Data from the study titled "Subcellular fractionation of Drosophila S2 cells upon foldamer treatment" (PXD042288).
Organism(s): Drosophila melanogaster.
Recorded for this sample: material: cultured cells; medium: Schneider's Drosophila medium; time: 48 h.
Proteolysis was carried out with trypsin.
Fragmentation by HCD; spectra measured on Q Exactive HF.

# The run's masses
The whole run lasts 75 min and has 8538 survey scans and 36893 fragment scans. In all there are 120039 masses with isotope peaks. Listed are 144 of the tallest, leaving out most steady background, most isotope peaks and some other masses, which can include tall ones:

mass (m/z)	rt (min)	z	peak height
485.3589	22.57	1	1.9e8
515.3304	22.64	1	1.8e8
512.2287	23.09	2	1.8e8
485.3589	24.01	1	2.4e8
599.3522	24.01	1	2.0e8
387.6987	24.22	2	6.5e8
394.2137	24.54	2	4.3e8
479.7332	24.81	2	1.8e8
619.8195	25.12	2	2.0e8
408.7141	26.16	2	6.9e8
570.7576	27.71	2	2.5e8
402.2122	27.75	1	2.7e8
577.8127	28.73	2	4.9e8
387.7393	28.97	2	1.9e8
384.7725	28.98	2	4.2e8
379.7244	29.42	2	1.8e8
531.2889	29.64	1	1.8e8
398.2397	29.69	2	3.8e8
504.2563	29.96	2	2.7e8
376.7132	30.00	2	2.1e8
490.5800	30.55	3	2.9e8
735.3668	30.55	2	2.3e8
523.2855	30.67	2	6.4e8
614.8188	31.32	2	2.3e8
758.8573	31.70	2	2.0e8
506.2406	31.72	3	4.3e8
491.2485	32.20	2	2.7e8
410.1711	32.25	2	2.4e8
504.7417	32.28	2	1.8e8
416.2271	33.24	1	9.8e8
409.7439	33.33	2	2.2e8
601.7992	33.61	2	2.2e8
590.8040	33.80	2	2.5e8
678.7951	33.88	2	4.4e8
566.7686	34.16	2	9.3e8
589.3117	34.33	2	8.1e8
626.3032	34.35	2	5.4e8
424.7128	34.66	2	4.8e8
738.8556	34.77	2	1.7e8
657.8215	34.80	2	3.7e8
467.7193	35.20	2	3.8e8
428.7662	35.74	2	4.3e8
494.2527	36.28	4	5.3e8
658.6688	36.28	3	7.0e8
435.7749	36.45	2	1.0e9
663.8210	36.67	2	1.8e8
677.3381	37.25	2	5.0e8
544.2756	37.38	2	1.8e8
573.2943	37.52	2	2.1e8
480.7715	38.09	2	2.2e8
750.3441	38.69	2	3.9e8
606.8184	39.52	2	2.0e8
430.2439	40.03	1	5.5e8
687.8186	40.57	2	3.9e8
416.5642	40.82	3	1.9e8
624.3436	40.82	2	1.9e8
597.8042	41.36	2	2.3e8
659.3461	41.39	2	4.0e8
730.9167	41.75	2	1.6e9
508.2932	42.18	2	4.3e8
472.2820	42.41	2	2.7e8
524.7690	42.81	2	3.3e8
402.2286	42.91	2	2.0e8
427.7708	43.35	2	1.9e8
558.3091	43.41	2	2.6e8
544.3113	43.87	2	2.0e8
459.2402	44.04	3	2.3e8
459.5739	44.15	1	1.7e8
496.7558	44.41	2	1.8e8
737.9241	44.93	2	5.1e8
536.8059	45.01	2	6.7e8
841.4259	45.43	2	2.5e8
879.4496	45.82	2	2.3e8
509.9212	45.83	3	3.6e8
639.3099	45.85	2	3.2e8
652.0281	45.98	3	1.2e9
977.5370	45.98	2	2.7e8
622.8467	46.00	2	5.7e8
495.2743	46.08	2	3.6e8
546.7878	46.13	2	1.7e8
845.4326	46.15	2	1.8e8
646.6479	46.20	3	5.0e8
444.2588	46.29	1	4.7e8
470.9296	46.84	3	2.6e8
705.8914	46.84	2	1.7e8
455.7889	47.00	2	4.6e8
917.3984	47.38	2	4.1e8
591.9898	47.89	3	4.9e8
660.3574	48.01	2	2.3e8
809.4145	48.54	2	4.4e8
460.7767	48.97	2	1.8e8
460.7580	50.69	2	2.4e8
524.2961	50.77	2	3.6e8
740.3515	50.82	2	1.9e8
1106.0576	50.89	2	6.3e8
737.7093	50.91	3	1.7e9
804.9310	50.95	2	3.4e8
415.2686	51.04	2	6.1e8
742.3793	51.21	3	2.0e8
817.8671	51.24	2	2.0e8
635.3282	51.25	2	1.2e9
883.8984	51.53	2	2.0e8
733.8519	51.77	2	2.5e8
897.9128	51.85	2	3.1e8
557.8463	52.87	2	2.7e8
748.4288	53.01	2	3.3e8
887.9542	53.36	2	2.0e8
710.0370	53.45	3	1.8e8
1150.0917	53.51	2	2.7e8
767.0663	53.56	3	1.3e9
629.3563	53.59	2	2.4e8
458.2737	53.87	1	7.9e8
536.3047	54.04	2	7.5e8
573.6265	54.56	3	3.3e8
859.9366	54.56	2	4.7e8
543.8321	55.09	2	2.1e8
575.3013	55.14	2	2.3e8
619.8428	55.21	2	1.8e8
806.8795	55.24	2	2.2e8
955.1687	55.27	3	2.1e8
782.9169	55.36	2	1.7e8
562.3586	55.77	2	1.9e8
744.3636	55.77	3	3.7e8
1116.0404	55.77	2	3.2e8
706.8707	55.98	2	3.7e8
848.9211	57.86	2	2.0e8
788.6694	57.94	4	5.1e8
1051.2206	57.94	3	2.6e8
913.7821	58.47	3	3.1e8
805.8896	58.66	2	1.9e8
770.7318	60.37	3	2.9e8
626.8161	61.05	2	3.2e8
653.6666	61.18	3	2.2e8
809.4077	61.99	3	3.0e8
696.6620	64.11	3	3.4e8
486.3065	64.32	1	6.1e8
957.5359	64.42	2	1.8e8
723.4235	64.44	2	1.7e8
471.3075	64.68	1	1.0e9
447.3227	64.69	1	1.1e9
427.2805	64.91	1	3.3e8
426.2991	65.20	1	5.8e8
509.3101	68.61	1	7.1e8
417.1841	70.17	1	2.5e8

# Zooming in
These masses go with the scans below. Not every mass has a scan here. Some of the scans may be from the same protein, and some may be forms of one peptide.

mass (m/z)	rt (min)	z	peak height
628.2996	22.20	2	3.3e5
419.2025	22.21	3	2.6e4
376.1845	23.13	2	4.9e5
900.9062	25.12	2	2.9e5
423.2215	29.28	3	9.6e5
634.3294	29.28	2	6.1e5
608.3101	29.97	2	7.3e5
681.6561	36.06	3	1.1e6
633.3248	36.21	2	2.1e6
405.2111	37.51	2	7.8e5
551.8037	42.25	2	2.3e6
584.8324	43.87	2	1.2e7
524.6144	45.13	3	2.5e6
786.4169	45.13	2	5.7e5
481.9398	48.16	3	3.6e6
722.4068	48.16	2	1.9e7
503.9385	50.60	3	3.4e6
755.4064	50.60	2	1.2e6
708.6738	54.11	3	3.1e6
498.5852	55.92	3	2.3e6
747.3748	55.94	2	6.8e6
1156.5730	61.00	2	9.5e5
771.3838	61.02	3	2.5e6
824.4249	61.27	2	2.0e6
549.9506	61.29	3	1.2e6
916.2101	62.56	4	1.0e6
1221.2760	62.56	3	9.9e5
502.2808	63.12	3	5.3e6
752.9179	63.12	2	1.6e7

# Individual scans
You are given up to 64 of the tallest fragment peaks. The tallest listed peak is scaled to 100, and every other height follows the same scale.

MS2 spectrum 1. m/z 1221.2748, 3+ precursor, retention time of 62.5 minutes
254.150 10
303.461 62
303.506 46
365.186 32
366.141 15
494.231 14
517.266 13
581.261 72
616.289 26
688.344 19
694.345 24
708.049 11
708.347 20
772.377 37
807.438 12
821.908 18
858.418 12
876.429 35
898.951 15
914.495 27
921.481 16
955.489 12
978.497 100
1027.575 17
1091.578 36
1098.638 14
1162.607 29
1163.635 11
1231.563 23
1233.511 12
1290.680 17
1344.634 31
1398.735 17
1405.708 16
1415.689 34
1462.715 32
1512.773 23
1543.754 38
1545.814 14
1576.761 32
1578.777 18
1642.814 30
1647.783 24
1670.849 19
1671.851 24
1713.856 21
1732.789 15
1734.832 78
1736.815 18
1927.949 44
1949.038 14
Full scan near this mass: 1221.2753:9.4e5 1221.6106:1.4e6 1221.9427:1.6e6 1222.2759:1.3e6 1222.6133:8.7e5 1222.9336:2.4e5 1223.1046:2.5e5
Annotation: 978.497 [y9] | 1734.832 [y17] | 581.261 [y5] | 1927.949 [b18] | 1543.754 [b14] | 772.377 [b14^2] | 1091.578 [y10] | 876.429 [b8] | 1415.689 [b13] | 365.186 [y3] | 1576.761 [y15] | 1462.715 [y14] | 1344.634 [b12] | 1642.814 [b15] | 1162.607 [y11] | 914.495 [y9-64] | 616.289 [b11^2] | 694.345 [y6] | 1647.783 [y16] | 1231.563 [b11] | 1512.773 [y15-64] | 1713.856 [b16] | 708.347 [b13^2] | 688.344 [b6] | 821.908 [b15^2] | 1290.680 [y12] | 1027.575 [y10-64] | 921.481 [y8] | 1405.708 [y13] | 898.951 [b17-18^2] | 494.231 [y4] | 517.266 [y5-64] | 955.489 [b18-18^2] | 858.418 [b8-18] | 807.438 [y7]
Leading candidate: TM(+15.99)SRPVSTPEEIAQVATISANGDQAIGNLISEAM(+15.99)K
Estimated confidence: 0.99
Source protein: Heat shock protein 60A (Hsp60A, O02649)

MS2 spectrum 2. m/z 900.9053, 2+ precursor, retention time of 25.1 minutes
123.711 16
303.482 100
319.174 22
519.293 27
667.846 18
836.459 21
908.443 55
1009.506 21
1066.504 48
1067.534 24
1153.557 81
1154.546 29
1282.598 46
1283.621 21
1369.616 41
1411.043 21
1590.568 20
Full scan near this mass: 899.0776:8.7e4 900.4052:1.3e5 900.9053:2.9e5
Annotation: 1153.557 [y13] | 908.443 [y10] | 1066.504 [y12] | 1282.598 [y14] | 1369.616 [y15] | 519.293 [y5] | 319.174 [y3] | 1009.506 [y11]
Leading candidate: AGGTGSSESGTGSSSASISGR with an M+1 precursor
Estimated confidence: 0.90
Source protein: MIP18 family protein galla-1 (galla-1, Q9V968)

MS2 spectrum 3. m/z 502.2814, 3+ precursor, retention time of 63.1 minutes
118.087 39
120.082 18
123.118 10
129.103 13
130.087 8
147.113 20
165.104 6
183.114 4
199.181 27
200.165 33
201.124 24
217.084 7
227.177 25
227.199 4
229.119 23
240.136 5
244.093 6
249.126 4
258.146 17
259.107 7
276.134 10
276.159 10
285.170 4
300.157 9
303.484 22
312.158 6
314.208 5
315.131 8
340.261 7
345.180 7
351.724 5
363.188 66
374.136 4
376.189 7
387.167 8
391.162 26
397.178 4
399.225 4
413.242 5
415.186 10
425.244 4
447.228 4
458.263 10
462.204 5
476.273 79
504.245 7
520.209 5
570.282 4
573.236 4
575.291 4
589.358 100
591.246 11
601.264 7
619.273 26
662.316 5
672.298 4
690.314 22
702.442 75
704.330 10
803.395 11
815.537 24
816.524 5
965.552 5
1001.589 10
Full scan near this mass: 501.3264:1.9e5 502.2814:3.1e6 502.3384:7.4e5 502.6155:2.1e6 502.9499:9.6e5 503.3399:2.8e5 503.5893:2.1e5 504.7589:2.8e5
Annotation: 589.358 [y5] | 476.273 [y4] | 702.442 [y6] | 363.188 [y3] | 199.181 [internal LL-28] | 391.162 [internal FQD] | 619.273 [b5] | 227.177 [internal LL] | 201.124 [a2] | 229.119 [b2] | 690.314 [b6] | 147.113 [y1] | 120.082 [imm F] | 258.146 [y2-18] | 129.103 [y1-18] | 803.395 [b7] | 458.263 [y4-18] | 276.159 [y2] | 276.134 [internal FQ] | 1001.589 [y9] | 300.157 [internal DAL] | 130.087 [y1-17] | 315.131 [internal QDA] | 345.180 [y3-18] | 376.189 [b3] | 217.084 [internal SE] | 601.264 [b5-18] | 504.245 [b4] | 340.261 [internal LLL] | 244.093 [internal QD] | 662.316 [a6] | 520.209 [internal EFQD] | 413.242 [internal DALL] | 351.724 [y6^2] | 314.208 [internal LLS] | 672.298 [b6-18]
Leading candidate: VEFQDALLLLSEK
Estimated confidence: 0.99
Source protein: Heat shock protein 60A (Hsp60A, O02649)

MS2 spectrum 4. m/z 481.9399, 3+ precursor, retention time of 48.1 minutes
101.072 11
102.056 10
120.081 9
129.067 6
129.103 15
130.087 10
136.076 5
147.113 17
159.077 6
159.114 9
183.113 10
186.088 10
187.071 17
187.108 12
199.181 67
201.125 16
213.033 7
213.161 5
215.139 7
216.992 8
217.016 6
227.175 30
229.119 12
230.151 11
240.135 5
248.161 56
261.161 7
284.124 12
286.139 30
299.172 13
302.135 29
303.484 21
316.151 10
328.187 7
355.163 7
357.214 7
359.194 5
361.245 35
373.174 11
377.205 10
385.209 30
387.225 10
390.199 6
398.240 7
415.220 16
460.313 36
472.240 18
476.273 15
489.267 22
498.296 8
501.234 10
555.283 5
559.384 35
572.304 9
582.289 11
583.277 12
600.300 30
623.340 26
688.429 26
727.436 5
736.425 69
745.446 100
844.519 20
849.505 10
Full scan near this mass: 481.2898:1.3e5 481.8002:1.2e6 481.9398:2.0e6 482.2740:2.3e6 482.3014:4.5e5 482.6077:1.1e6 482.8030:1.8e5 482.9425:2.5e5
Annotation: 745.446 [y7] | 248.161 [y2] | 460.313 [y4] | 361.245 [y3] | 559.384 [y5] | 286.139 [internal DLG] | 600.300 [b6] | 385.209 [internal VGEV] | 302.135 [b3] | 688.429 [y6] | 844.519 [y8] | 472.240 [b5] | 147.113 [y1] | 187.071 [internal GE] | 415.220 [b4] | 201.125 [internal DL-28] | 129.103 [y1-18] | 299.172 [internal LGQ] | 284.124 [b3-18] | 229.119 [internal DL] | 583.277 [b6-17] | 187.108 [b2] | 373.174 [internal SDLG] | 101.072 [imm Q] | 582.289 [b6-18] | 230.151 [y2-18] | 387.225 [a4] | 186.088 [internal GQ] | 130.087 [y1-17] | 316.151 [internal SDL] | 102.056 [imm E] | 572.304 [a6] | 159.114 [a2] | 398.240 [internal LGQV] | 328.187 [internal EVV] | 215.139 [internal IT] | 159.077 [internal GE-28] | 213.161 [internal VI] | 727.436 [y7-18]
Leading candidate: VSDLGQVGEVVITK
Estimated confidence: 0.99
Source protein: Heat shock protein 60A (Hsp60A, O02649)
Probable co-eluting peptide: IIIFVETK (2+, m/z 481.80): 227.175 [b2] | 377.205 [y3] | 476.273 [y4] | 623.340 [y5] | 736.425 [y6] | 849.505 [y7]

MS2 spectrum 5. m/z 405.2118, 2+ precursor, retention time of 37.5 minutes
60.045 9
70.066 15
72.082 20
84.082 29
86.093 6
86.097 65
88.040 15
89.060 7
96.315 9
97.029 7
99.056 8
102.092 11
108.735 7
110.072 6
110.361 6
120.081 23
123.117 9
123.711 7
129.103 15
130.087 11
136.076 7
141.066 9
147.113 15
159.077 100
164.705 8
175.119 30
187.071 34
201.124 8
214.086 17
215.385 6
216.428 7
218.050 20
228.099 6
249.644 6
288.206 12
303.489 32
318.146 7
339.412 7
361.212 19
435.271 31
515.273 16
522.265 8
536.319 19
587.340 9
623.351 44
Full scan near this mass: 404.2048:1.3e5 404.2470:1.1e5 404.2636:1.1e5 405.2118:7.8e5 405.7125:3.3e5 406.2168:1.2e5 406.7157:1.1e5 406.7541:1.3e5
Annotation: 159.077 [a2] | 86.097 [imm L/I] | 623.351 [y5] | 187.071 [b2] | 435.271 [y3] | 175.119 [y1] | 120.081 [imm F] | 536.319 [y4] | 88.040 [a1] | 288.206 [y2] | 60.045 [imm S]
Leading candidate: DASTFLR
Estimated confidence: 0.98
Source protein: DNA-directed RNA polymerase II subunit RPB2 (Polr2B, P08266)

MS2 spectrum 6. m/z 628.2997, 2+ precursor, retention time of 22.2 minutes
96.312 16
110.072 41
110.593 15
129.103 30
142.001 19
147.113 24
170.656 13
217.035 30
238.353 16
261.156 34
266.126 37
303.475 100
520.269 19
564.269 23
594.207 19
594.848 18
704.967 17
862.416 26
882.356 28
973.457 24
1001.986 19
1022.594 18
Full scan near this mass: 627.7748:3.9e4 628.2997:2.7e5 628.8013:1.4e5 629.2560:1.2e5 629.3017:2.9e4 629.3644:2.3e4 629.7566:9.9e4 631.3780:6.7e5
Annotation: 110.072 [imm H] | 266.126 [b3] | 261.156 [y2] | 129.103 [y1-18] | 882.356 [b8] | 862.416 [y7] | 973.457 [y8-17] | 147.113 [y1] | 564.269 [y9^2]
Leading candidate: GAHQTEEEINK
Estimated confidence: 0.99
Source protein: MIP18 family protein galla-1 (galla-1, Q9V968)

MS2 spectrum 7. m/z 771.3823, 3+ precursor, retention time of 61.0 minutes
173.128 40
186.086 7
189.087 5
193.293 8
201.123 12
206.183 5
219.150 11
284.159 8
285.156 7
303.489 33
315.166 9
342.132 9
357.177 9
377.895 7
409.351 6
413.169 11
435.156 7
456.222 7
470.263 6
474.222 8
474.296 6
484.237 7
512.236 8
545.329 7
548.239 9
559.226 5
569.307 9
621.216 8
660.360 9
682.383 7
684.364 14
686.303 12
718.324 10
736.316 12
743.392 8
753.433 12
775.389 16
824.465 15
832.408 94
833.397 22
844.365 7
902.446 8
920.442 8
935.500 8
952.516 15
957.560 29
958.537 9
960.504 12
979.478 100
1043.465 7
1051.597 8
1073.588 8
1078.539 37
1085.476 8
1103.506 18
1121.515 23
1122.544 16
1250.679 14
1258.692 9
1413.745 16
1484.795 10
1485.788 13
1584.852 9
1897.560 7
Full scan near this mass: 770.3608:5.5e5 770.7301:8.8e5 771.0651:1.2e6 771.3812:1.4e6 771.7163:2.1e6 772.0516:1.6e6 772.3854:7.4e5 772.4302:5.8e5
Annotation: 979.478 [y9] | 832.408 [y8] | 1078.539 [y10] | 1121.515 [b12] | 1103.506 [b12-18] | 775.389 [y7] | 736.316 [b7] | 660.360 [y6] | 920.442 [b9] | 902.446 [b9-18] | 284.159 [b3-18] | 545.329 [y5] | 435.156 [internal TDM(+15.99)A] | 474.296 [y4] | 189.087 [b2]
Leading candidate: STLTDM(+15.99)AIASGGIVFGDDADLVK
Estimated confidence: 0.99
Source protein: Heat shock protein 60A (Hsp60A, O02649)
Probable co-eluting peptide: SINPDEAVAYGAAVQAAILHGDK (3+, m/z 770.73): 201.123 [b2] | 315.166 [b3] | 456.222 [y4] | 569.307 [y5] | 753.433 [y7] | 824.465 [y8] | 1051.597 [y10] | 1413.745 [y14] | 1484.795 [y15]

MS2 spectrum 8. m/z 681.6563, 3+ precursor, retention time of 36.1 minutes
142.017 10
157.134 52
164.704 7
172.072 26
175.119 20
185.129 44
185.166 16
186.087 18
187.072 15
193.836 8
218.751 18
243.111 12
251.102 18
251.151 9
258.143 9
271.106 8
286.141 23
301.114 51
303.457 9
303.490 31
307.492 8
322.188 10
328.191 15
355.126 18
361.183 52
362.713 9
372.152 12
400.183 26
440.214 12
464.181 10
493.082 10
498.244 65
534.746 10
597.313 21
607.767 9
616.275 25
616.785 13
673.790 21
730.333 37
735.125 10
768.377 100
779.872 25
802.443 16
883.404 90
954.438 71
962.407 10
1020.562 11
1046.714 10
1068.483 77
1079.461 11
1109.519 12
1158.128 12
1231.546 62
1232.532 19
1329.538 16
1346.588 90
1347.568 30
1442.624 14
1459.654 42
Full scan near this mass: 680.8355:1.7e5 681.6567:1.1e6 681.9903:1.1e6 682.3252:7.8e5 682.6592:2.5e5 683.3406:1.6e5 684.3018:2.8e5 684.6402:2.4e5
Annotation: 768.377 [y7] | 883.404 [y8] | 1346.588 [y12] | 1068.483 [y10] | 954.438 [y9] | 498.244 [y4] | 1231.546 [y11] | 361.183 [y3] | 157.134 [a2] | 301.114 [internal NGE] | 185.129 [b2] | 1459.654 [y13] | 730.333 [y13^2] | 172.072 [internal NG] | 400.183 [internal NGEV] | 616.275 [y11^2] | 779.872 [y14^2] | 286.141 [internal GEV] | 597.313 [y5] | 673.790 [y12^2] | 175.119 [y1] | 186.087 [internal AN] | 1329.538 [y12-17] | 187.072 [internal GE] | 1442.624 [y13-17] | 372.152 [internal ANGE] | 243.111 [internal ANG] | 464.181 [internal DYNA] | 534.746 [y10^2] | 607.767 [y11-17^2]
Leading candidate: IANGEVIDYNADGNVHGER
Estimated confidence: 0.99
Source protein: Mini-chromosome maintenance complex-binding protein (CG3430, Q9VM60)

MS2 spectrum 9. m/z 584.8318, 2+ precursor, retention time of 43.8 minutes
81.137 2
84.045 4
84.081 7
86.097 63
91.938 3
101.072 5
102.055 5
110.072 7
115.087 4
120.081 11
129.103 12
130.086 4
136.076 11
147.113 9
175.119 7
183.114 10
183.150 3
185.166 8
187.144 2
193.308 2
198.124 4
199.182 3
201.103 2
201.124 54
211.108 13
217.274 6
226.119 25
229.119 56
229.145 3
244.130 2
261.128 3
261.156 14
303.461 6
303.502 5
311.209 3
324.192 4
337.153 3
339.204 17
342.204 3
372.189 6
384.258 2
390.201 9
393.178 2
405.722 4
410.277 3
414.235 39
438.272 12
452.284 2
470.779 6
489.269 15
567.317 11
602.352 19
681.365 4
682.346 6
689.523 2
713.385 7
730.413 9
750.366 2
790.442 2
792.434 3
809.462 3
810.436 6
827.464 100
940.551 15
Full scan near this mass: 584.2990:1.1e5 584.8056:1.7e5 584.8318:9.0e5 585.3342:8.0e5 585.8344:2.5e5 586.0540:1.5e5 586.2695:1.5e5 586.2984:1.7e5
Annotation: 827.464 [y7] | 86.097 [imm L/I] | 229.119 [b2] | 201.124 [a2] | 414.235 [y7^2] | 226.119 [internal PQ] | 602.352 [y5] | 339.204 [internal LPQ] | 940.551 [y8] | 489.269 [y4] | 261.156 [y2] | 211.108 [b2-18] | 438.272 [internal VLPQ] | 129.103 [y1-18] | 567.317 [b5] | 390.201 [y3] | 730.413 [y6] | 147.113 [y1] | 84.081 [imm K-17] | 713.385 [y6-17] | 810.436 [y7-17] | 372.189 [y3-18] | 470.779 [y8^2] | 102.055 [a1] | 101.072 [imm Q] | 130.086 [y1-17] | 681.365 [internal PQLVEN] | 324.192 [b3-18] | 198.124 [internal PQ-28] | 84.045 [imm E-18] | 405.722 [y7-17^2] | 809.462 [y7-18] | 342.204 [b3] | 244.130 [y2-17]
Leading candidate: EVLPQLVENK
Estimated confidence: 0.99
Source protein: Probable prefoldin subunit 2 (Pfdn2, Q9VTE5)

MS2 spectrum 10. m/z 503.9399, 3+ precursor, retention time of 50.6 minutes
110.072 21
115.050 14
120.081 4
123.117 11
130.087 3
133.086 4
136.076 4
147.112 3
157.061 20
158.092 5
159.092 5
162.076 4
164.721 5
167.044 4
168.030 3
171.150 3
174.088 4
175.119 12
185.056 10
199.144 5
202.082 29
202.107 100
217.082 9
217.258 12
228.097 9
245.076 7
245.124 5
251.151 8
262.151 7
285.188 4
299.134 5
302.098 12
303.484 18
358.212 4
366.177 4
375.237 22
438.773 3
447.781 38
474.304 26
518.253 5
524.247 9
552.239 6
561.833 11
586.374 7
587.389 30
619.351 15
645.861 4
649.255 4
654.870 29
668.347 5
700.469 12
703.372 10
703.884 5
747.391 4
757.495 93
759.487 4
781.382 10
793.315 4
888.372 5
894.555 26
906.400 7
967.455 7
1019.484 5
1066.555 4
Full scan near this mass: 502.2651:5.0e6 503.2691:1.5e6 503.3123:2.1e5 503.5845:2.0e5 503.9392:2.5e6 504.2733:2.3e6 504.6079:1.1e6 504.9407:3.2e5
Annotation: 757.495 [y7] | 447.781 [y8^2] | 587.389 [y5] | 654.870 [y12^2] | 202.082 [b2] | 474.304 [y4] | 894.555 [y8] | 375.237 [y3] | 110.072 [imm H] | 619.351 [y11^2] | 302.098 [internal ADD] | 700.469 [y6] | 175.119 [y1] | 561.833 [y10^2] | 185.056 [b2-17] | 703.372 [y13-17^2] | 251.151 [internal LH] | 906.400 [b9-17] | 262.151 [y2] | 245.124 [a3] | 1019.484 [b10-17] | 668.347 [b13^2] | 158.092 [y1-17] | 366.177 [internal DLH] | 358.212 [y3-17] | 645.861 [y12-18^2] | 793.315 [b8-17] | 174.088 [a2] | 438.773 [y8-18^2]
Leading candidate: SNADDLHGLLVLSR
Estimated confidence: 0.99
Source protein: Mini-chromosome maintenance complex-binding protein (CG3430, Q9VM60)

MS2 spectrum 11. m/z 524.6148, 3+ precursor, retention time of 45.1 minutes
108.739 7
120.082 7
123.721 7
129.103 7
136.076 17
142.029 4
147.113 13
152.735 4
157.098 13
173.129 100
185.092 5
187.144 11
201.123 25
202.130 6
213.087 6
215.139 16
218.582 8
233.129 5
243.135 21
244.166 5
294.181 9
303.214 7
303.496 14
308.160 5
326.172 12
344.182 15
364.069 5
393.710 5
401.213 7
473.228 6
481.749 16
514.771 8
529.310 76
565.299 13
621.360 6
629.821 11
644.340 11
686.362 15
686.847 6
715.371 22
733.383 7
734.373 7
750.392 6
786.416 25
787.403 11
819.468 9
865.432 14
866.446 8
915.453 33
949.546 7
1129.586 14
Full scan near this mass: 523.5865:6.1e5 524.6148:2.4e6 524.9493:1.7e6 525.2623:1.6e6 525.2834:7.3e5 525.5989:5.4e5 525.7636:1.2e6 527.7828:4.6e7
Annotation: 173.129 [a2] | 529.310 [y4] | 915.453 [y8] | 201.123 [b2] | 786.416 [b7] | 715.371 [y6] | 243.135 [internal IE] | 215.139 [internal TL] | 344.182 [internal IET] | 686.362 [y12^2] | 1129.586 [y10] | 147.113 [y1] | 565.299 [y10^2] | 326.172 [internal IET-18] | 187.144 [internal TL-28] | 644.340 [y5] | 629.821 [y11^2] | 514.771 [y9^2] | 303.214 [y2] | 129.103 [y1-18] | 473.228 [internal ETLE] | 213.087 [internal DP] | 185.092 [internal DP-28] | 393.710 [y7^2]
Leading candidate: TVIETLEAADPERK
Estimated confidence: 0.99
Source protein: Probable prefoldin subunit 2 (Pfdn2, Q9VTE5)

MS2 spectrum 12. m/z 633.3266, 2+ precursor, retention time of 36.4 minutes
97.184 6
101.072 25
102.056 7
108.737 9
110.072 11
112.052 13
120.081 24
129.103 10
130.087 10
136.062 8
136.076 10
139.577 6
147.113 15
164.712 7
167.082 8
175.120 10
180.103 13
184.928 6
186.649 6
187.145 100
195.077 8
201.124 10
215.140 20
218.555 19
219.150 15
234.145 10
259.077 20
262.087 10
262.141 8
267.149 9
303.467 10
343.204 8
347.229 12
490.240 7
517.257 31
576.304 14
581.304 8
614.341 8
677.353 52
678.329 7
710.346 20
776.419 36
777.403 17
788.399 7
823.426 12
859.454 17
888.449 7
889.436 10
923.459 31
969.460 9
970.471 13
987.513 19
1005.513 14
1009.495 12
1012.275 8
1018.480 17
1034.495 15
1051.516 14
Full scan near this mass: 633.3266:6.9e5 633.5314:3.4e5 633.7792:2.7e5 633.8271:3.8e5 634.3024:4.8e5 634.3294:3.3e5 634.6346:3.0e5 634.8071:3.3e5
Annotation: 187.145 [a2] | 677.353 [y6] | 776.419 [y7] | 923.459 [y8] | 517.257 [y9-18^2] | 101.072 [imm Q] | 215.140 [b2] | 987.513 [y9-64] | 859.454 [y8-64] | 147.113 [y1] | 1034.495 [y9-17] | 576.304 [y5] | 1051.516 [y9] | 347.229 [y3] | 234.145 [y2] | 201.124 [internal VT] | 130.087 [y1-17] | 129.103 [y1-18] | 343.204 [b3] | 490.240 [b4]
Leading candidate: TIQM(+15.99)VTNDLSK
Estimated confidence: 0.99
Source protein: Probable prefoldin subunit 2 (Pfdn2, Q9VTE5)

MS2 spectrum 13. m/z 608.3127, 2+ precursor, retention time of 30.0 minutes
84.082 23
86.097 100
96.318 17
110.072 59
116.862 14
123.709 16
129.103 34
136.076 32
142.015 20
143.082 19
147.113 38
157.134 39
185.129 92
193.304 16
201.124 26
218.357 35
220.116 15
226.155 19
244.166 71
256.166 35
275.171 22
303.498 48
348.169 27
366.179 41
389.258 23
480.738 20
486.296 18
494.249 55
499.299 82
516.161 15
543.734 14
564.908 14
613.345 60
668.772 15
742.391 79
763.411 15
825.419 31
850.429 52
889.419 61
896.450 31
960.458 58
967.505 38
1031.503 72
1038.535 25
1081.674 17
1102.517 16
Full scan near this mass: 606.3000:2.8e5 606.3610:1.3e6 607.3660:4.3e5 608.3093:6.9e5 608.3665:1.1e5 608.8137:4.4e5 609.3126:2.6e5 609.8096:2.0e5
Annotation: 86.097 [imm L/I] | 185.129 [b2] | 499.299 [y4] | 742.391 [y6] | 1031.503 [y9] | 889.419 [y7] | 613.345 [y5] | 960.458 [y8] | 157.134 [a2] | 256.166 [b3] | 825.419 [y7-64] | 1038.535 [y10-64] | 480.738 [y8^2] | 143.082 [internal AA] | 1102.517 [y10]
Leading candidate: IAAAM(+15.99)ENPNLR
Estimated confidence: 0.99
Source protein: MIP18 family protein galla-1 (galla-1, Q9V968)

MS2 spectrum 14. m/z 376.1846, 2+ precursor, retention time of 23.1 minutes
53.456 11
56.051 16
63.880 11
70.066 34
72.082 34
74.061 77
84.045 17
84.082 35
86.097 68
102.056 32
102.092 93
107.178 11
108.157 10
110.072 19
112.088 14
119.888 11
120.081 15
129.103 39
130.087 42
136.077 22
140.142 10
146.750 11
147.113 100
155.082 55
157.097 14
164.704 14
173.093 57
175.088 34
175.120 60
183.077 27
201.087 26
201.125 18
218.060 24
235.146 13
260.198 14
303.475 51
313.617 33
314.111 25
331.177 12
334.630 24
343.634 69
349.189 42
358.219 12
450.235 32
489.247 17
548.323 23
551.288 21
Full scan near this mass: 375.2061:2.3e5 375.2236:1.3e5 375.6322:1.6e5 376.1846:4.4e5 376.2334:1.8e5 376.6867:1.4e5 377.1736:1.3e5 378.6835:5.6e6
Annotation: no assignments
Leading candidate: no confident match

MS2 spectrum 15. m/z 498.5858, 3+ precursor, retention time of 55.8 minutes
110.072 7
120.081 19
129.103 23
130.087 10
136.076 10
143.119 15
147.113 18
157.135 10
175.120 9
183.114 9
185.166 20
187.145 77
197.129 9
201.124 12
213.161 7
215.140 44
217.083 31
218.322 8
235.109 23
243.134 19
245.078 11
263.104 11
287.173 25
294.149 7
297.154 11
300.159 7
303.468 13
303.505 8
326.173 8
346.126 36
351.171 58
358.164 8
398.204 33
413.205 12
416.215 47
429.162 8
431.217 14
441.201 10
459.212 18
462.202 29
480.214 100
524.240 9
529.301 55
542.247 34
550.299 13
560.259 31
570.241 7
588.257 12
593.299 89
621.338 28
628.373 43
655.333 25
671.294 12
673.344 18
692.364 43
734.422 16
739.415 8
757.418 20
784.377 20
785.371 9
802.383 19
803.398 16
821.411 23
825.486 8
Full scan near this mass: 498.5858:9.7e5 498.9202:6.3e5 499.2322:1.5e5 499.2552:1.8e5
Annotation: 480.214 [y4] | 593.299 [y5] | 187.145 [a2] | 351.171 [y3] | 529.301 [y5-64] | 416.215 [y4-64] | 215.140 [b2] | 628.373 [y6-64] | 692.364 [y6] | 346.126 [internal TDE] | 542.247 [b5-18] | 217.083 [internal TD] | 560.259 [b5] | 462.202 [y4-18] | 287.173 [y3-64] | 655.333 [b6-18] | 821.411 [y7] | 129.103 [y1-18] | 784.377 [b7-18] | 185.166 [internal VI-28] | 243.134 [internal EL] | 802.383 [b7] | 459.212 [internal LTDE] | 147.113 [y1] | 673.344 [b6] | 803.398 [y7-18] | 431.217 [b4] | 413.205 [b4-18] | 245.078 [internal DE] | 297.154 [y5^2] | 130.087 [y1-17] | 197.129 [b2-18] | 358.164 [internal DEL] | 213.161 [internal VI] | 300.159 [internal IEG] | 294.149 [y2]
Leading candidate: TLTDELEVIEGM(+15.99)K
Estimated confidence: 0.99
Source protein: Heat shock protein 60A (Hsp60A, O02649)

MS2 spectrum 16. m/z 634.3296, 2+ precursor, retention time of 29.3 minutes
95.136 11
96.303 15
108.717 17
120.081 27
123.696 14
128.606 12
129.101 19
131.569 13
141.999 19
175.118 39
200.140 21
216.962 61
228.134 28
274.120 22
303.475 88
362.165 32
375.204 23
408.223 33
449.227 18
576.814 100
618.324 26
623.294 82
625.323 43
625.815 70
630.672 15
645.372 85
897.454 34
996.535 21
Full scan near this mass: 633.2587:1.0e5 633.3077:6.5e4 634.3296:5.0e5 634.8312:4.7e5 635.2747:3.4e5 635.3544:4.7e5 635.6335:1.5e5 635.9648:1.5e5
Annotation: 576.814 [y10^2] | 645.372 [y6] | 623.294 [b5] | 625.815 [p-17^2] | 625.323 [p-18^2] | 175.118 [y1] | 897.454 [y8] | 228.134 [internal LN] | 996.535 [y9] | 200.140 [internal LN-28] | 449.227 [y8^2]
Leading candidate: DRVHDALNATR
Estimated confidence: 0.99
Source protein: Heat shock protein 60A (Hsp60A, O02649)

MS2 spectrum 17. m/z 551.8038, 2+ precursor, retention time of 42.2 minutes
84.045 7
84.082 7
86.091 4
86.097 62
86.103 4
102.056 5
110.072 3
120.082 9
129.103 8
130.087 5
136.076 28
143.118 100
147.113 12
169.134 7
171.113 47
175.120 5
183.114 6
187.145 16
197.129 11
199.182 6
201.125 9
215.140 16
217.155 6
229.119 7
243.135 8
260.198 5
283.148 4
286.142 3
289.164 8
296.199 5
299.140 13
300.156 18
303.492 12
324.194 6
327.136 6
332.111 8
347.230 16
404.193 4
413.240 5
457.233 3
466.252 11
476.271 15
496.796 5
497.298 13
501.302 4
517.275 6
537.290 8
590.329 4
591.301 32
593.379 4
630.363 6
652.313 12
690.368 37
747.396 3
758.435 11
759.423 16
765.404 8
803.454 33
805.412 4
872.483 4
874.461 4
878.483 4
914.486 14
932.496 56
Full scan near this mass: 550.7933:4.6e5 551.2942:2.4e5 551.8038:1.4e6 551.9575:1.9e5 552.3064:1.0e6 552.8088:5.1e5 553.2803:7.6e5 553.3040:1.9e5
Annotation: 143.118 [a2] | 86.097 [imm L/I] | 932.496 [y8] | 171.113 [b2] | 690.368 [y6] | 803.454 [y7] | 591.301 [y5] | 300.156 [b3] | 215.140 [internal EL-28] | 347.230 [y3] | 476.271 [y4] | 914.486 [y8-18] | 147.113 [y1] | 201.125 [internal SL] | 332.111 [internal DES] | 129.103 [y1-18] | 243.135 [internal EL] | 84.082 [imm K-17] | 84.045 [imm E-18] | 229.119 [internal VE] | 183.114 [internal SL-18] | 130.087 [y1-17] | 102.056 [imm E] | 260.198 [y2] | 413.240 [b4] | 457.233 [internal ELVD]
Leading candidate: AVELVDESLK
Estimated confidence: 0.99
Source protein: Mini-chromosome maintenance complex-binding protein (CG3430, Q9VM60)

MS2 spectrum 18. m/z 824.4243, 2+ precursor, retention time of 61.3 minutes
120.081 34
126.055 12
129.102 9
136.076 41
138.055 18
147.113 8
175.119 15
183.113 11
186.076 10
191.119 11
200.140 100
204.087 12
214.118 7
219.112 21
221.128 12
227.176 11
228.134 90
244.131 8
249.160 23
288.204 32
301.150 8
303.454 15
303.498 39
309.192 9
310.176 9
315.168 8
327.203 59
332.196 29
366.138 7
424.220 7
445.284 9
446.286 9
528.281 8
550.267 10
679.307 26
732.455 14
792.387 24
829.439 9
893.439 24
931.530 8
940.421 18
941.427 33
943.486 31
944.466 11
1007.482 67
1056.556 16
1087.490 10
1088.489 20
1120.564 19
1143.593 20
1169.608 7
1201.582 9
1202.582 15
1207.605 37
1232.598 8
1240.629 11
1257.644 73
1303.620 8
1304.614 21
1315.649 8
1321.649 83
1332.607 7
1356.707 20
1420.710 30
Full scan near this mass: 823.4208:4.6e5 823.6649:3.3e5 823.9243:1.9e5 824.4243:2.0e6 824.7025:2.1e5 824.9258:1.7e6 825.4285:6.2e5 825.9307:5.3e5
Annotation: 200.140 [a2] | 228.134 [b2] | 1321.649 [y11] | 1257.644 [y11-64] | 1007.482 [y8] | 327.203 [b3] | 1207.605 [y10] | 288.204 [y2] | 943.486 [y8-64] | 1420.710 [y12] | 679.307 [y5] | 893.439 [y7] | 792.387 [y6] | 1304.614 [y11-17] | 1356.707 [y12-64] | 1120.564 [y9] | 175.119 [y1] | 550.267 [y4] | 309.192 [b3-18] | 310.176 [b3-17] | 829.439 [y7-64] | 528.281 [b5] | 315.168 [internal NSL] | 301.150 [internal VNS] | 1303.620 [y11-18] | 214.118 [internal VN] | 424.220 [b4-17]
Leading candidate: NLVNSLNTLEM(+15.99)DLR
Estimated confidence: 0.99
Source protein: Probable prefoldin subunit 2 (Pfdn2, Q9VTE5)

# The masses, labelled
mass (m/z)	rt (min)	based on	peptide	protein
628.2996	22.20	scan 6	GAHQTEEEINK	galla-1
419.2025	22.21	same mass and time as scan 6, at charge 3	GAHQTEEEINK	galla-1
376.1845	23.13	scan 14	not assigned	-
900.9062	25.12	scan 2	AGGTGSSESGTGSSSASISGR with an M+1 precursor	galla-1
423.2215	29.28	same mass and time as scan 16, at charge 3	DRVHDALNATR	Hsp60A
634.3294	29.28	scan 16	DRVHDALNATR	Hsp60A
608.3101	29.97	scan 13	IAAAM(+15.99)ENPNLR	galla-1
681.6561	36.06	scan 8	IANGEVIDYNADGNVHGER	CG3430
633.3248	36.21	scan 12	TIQM(+15.99)VTNDLSK	Pfdn2
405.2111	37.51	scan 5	DASTFLR	Polr2B
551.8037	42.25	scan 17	AVELVDESLK	CG3430
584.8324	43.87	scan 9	EVLPQLVENK	Pfdn2
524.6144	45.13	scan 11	TVIETLEAADPERK	Pfdn2
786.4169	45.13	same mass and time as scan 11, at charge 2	TVIETLEAADPERK	Pfdn2
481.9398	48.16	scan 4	VSDLGQVGEVVITK	Hsp60A
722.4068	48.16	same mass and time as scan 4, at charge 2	VSDLGQVGEVVITK	Hsp60A
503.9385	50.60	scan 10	SNADDLHGLLVLSR	CG3430
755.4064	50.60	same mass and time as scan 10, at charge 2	SNADDLHGLLVLSR	CG3430
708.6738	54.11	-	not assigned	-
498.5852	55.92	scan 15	TLTDELEVIEGM(+15.99)K	Hsp60A
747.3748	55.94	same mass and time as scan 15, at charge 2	TLTDELEVIEGM(+15.99)K	Hsp60A
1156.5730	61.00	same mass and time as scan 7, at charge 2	STLTDM(+15.99)AIASGGIVFGDDADLVK	Hsp60A
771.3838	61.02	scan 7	STLTDM(+15.99)AIASGGIVFGDDADLVK	Hsp60A
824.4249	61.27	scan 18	NLVNSLNTLEM(+15.99)DLR	Pfdn2
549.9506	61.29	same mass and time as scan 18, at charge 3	NLVNSLNTLEM(+15.99)DLR	Pfdn2
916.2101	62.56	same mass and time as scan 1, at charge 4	TM(+15.99)SRPVSTPEEIAQVATISANGDQAIGNLISEAM(+15.99)K	Hsp60A
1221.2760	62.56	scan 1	TM(+15.99)SRPVSTPEEIAQVATISANGDQAIGNLISEAM(+15.99)K	Hsp60A
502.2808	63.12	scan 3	VEFQDALLLLSEK	Hsp60A
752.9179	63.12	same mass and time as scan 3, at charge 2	VEFQDALLLLSEK	Hsp60A

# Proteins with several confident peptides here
- Scans 1, 3, 4, 7, 15 and 16: 6 peptides of Heat shock protein 60A (Hsp60A, O02649). These scans cover residues 153-187, 202-214, 233-245, 307-329, 335-348 and 415-425 of its 573 residues.
- Scans 2, 6 and 13: 3 peptides of MIP18 family protein galla-1 (galla-1, Q9V968). These scans cover residues 33-53, 179-189 and 197-207 of its 218 residues.
- Scans 8, 10 and 17: 3 peptides of Mini-chromosome maintenance complex-binding protein (CG3430, Q9VM60). These scans cover residues 95-113, 491-500 and 550-563 of its 605 residues.
- Scans 9, 11, 12 and 18: 4 peptides of Probable prefoldin subunit 2 (Pfdn2, Q9VTE5). These scans cover residues 28-41, 45-58, 74-83 and 89-99 of its 143 residues.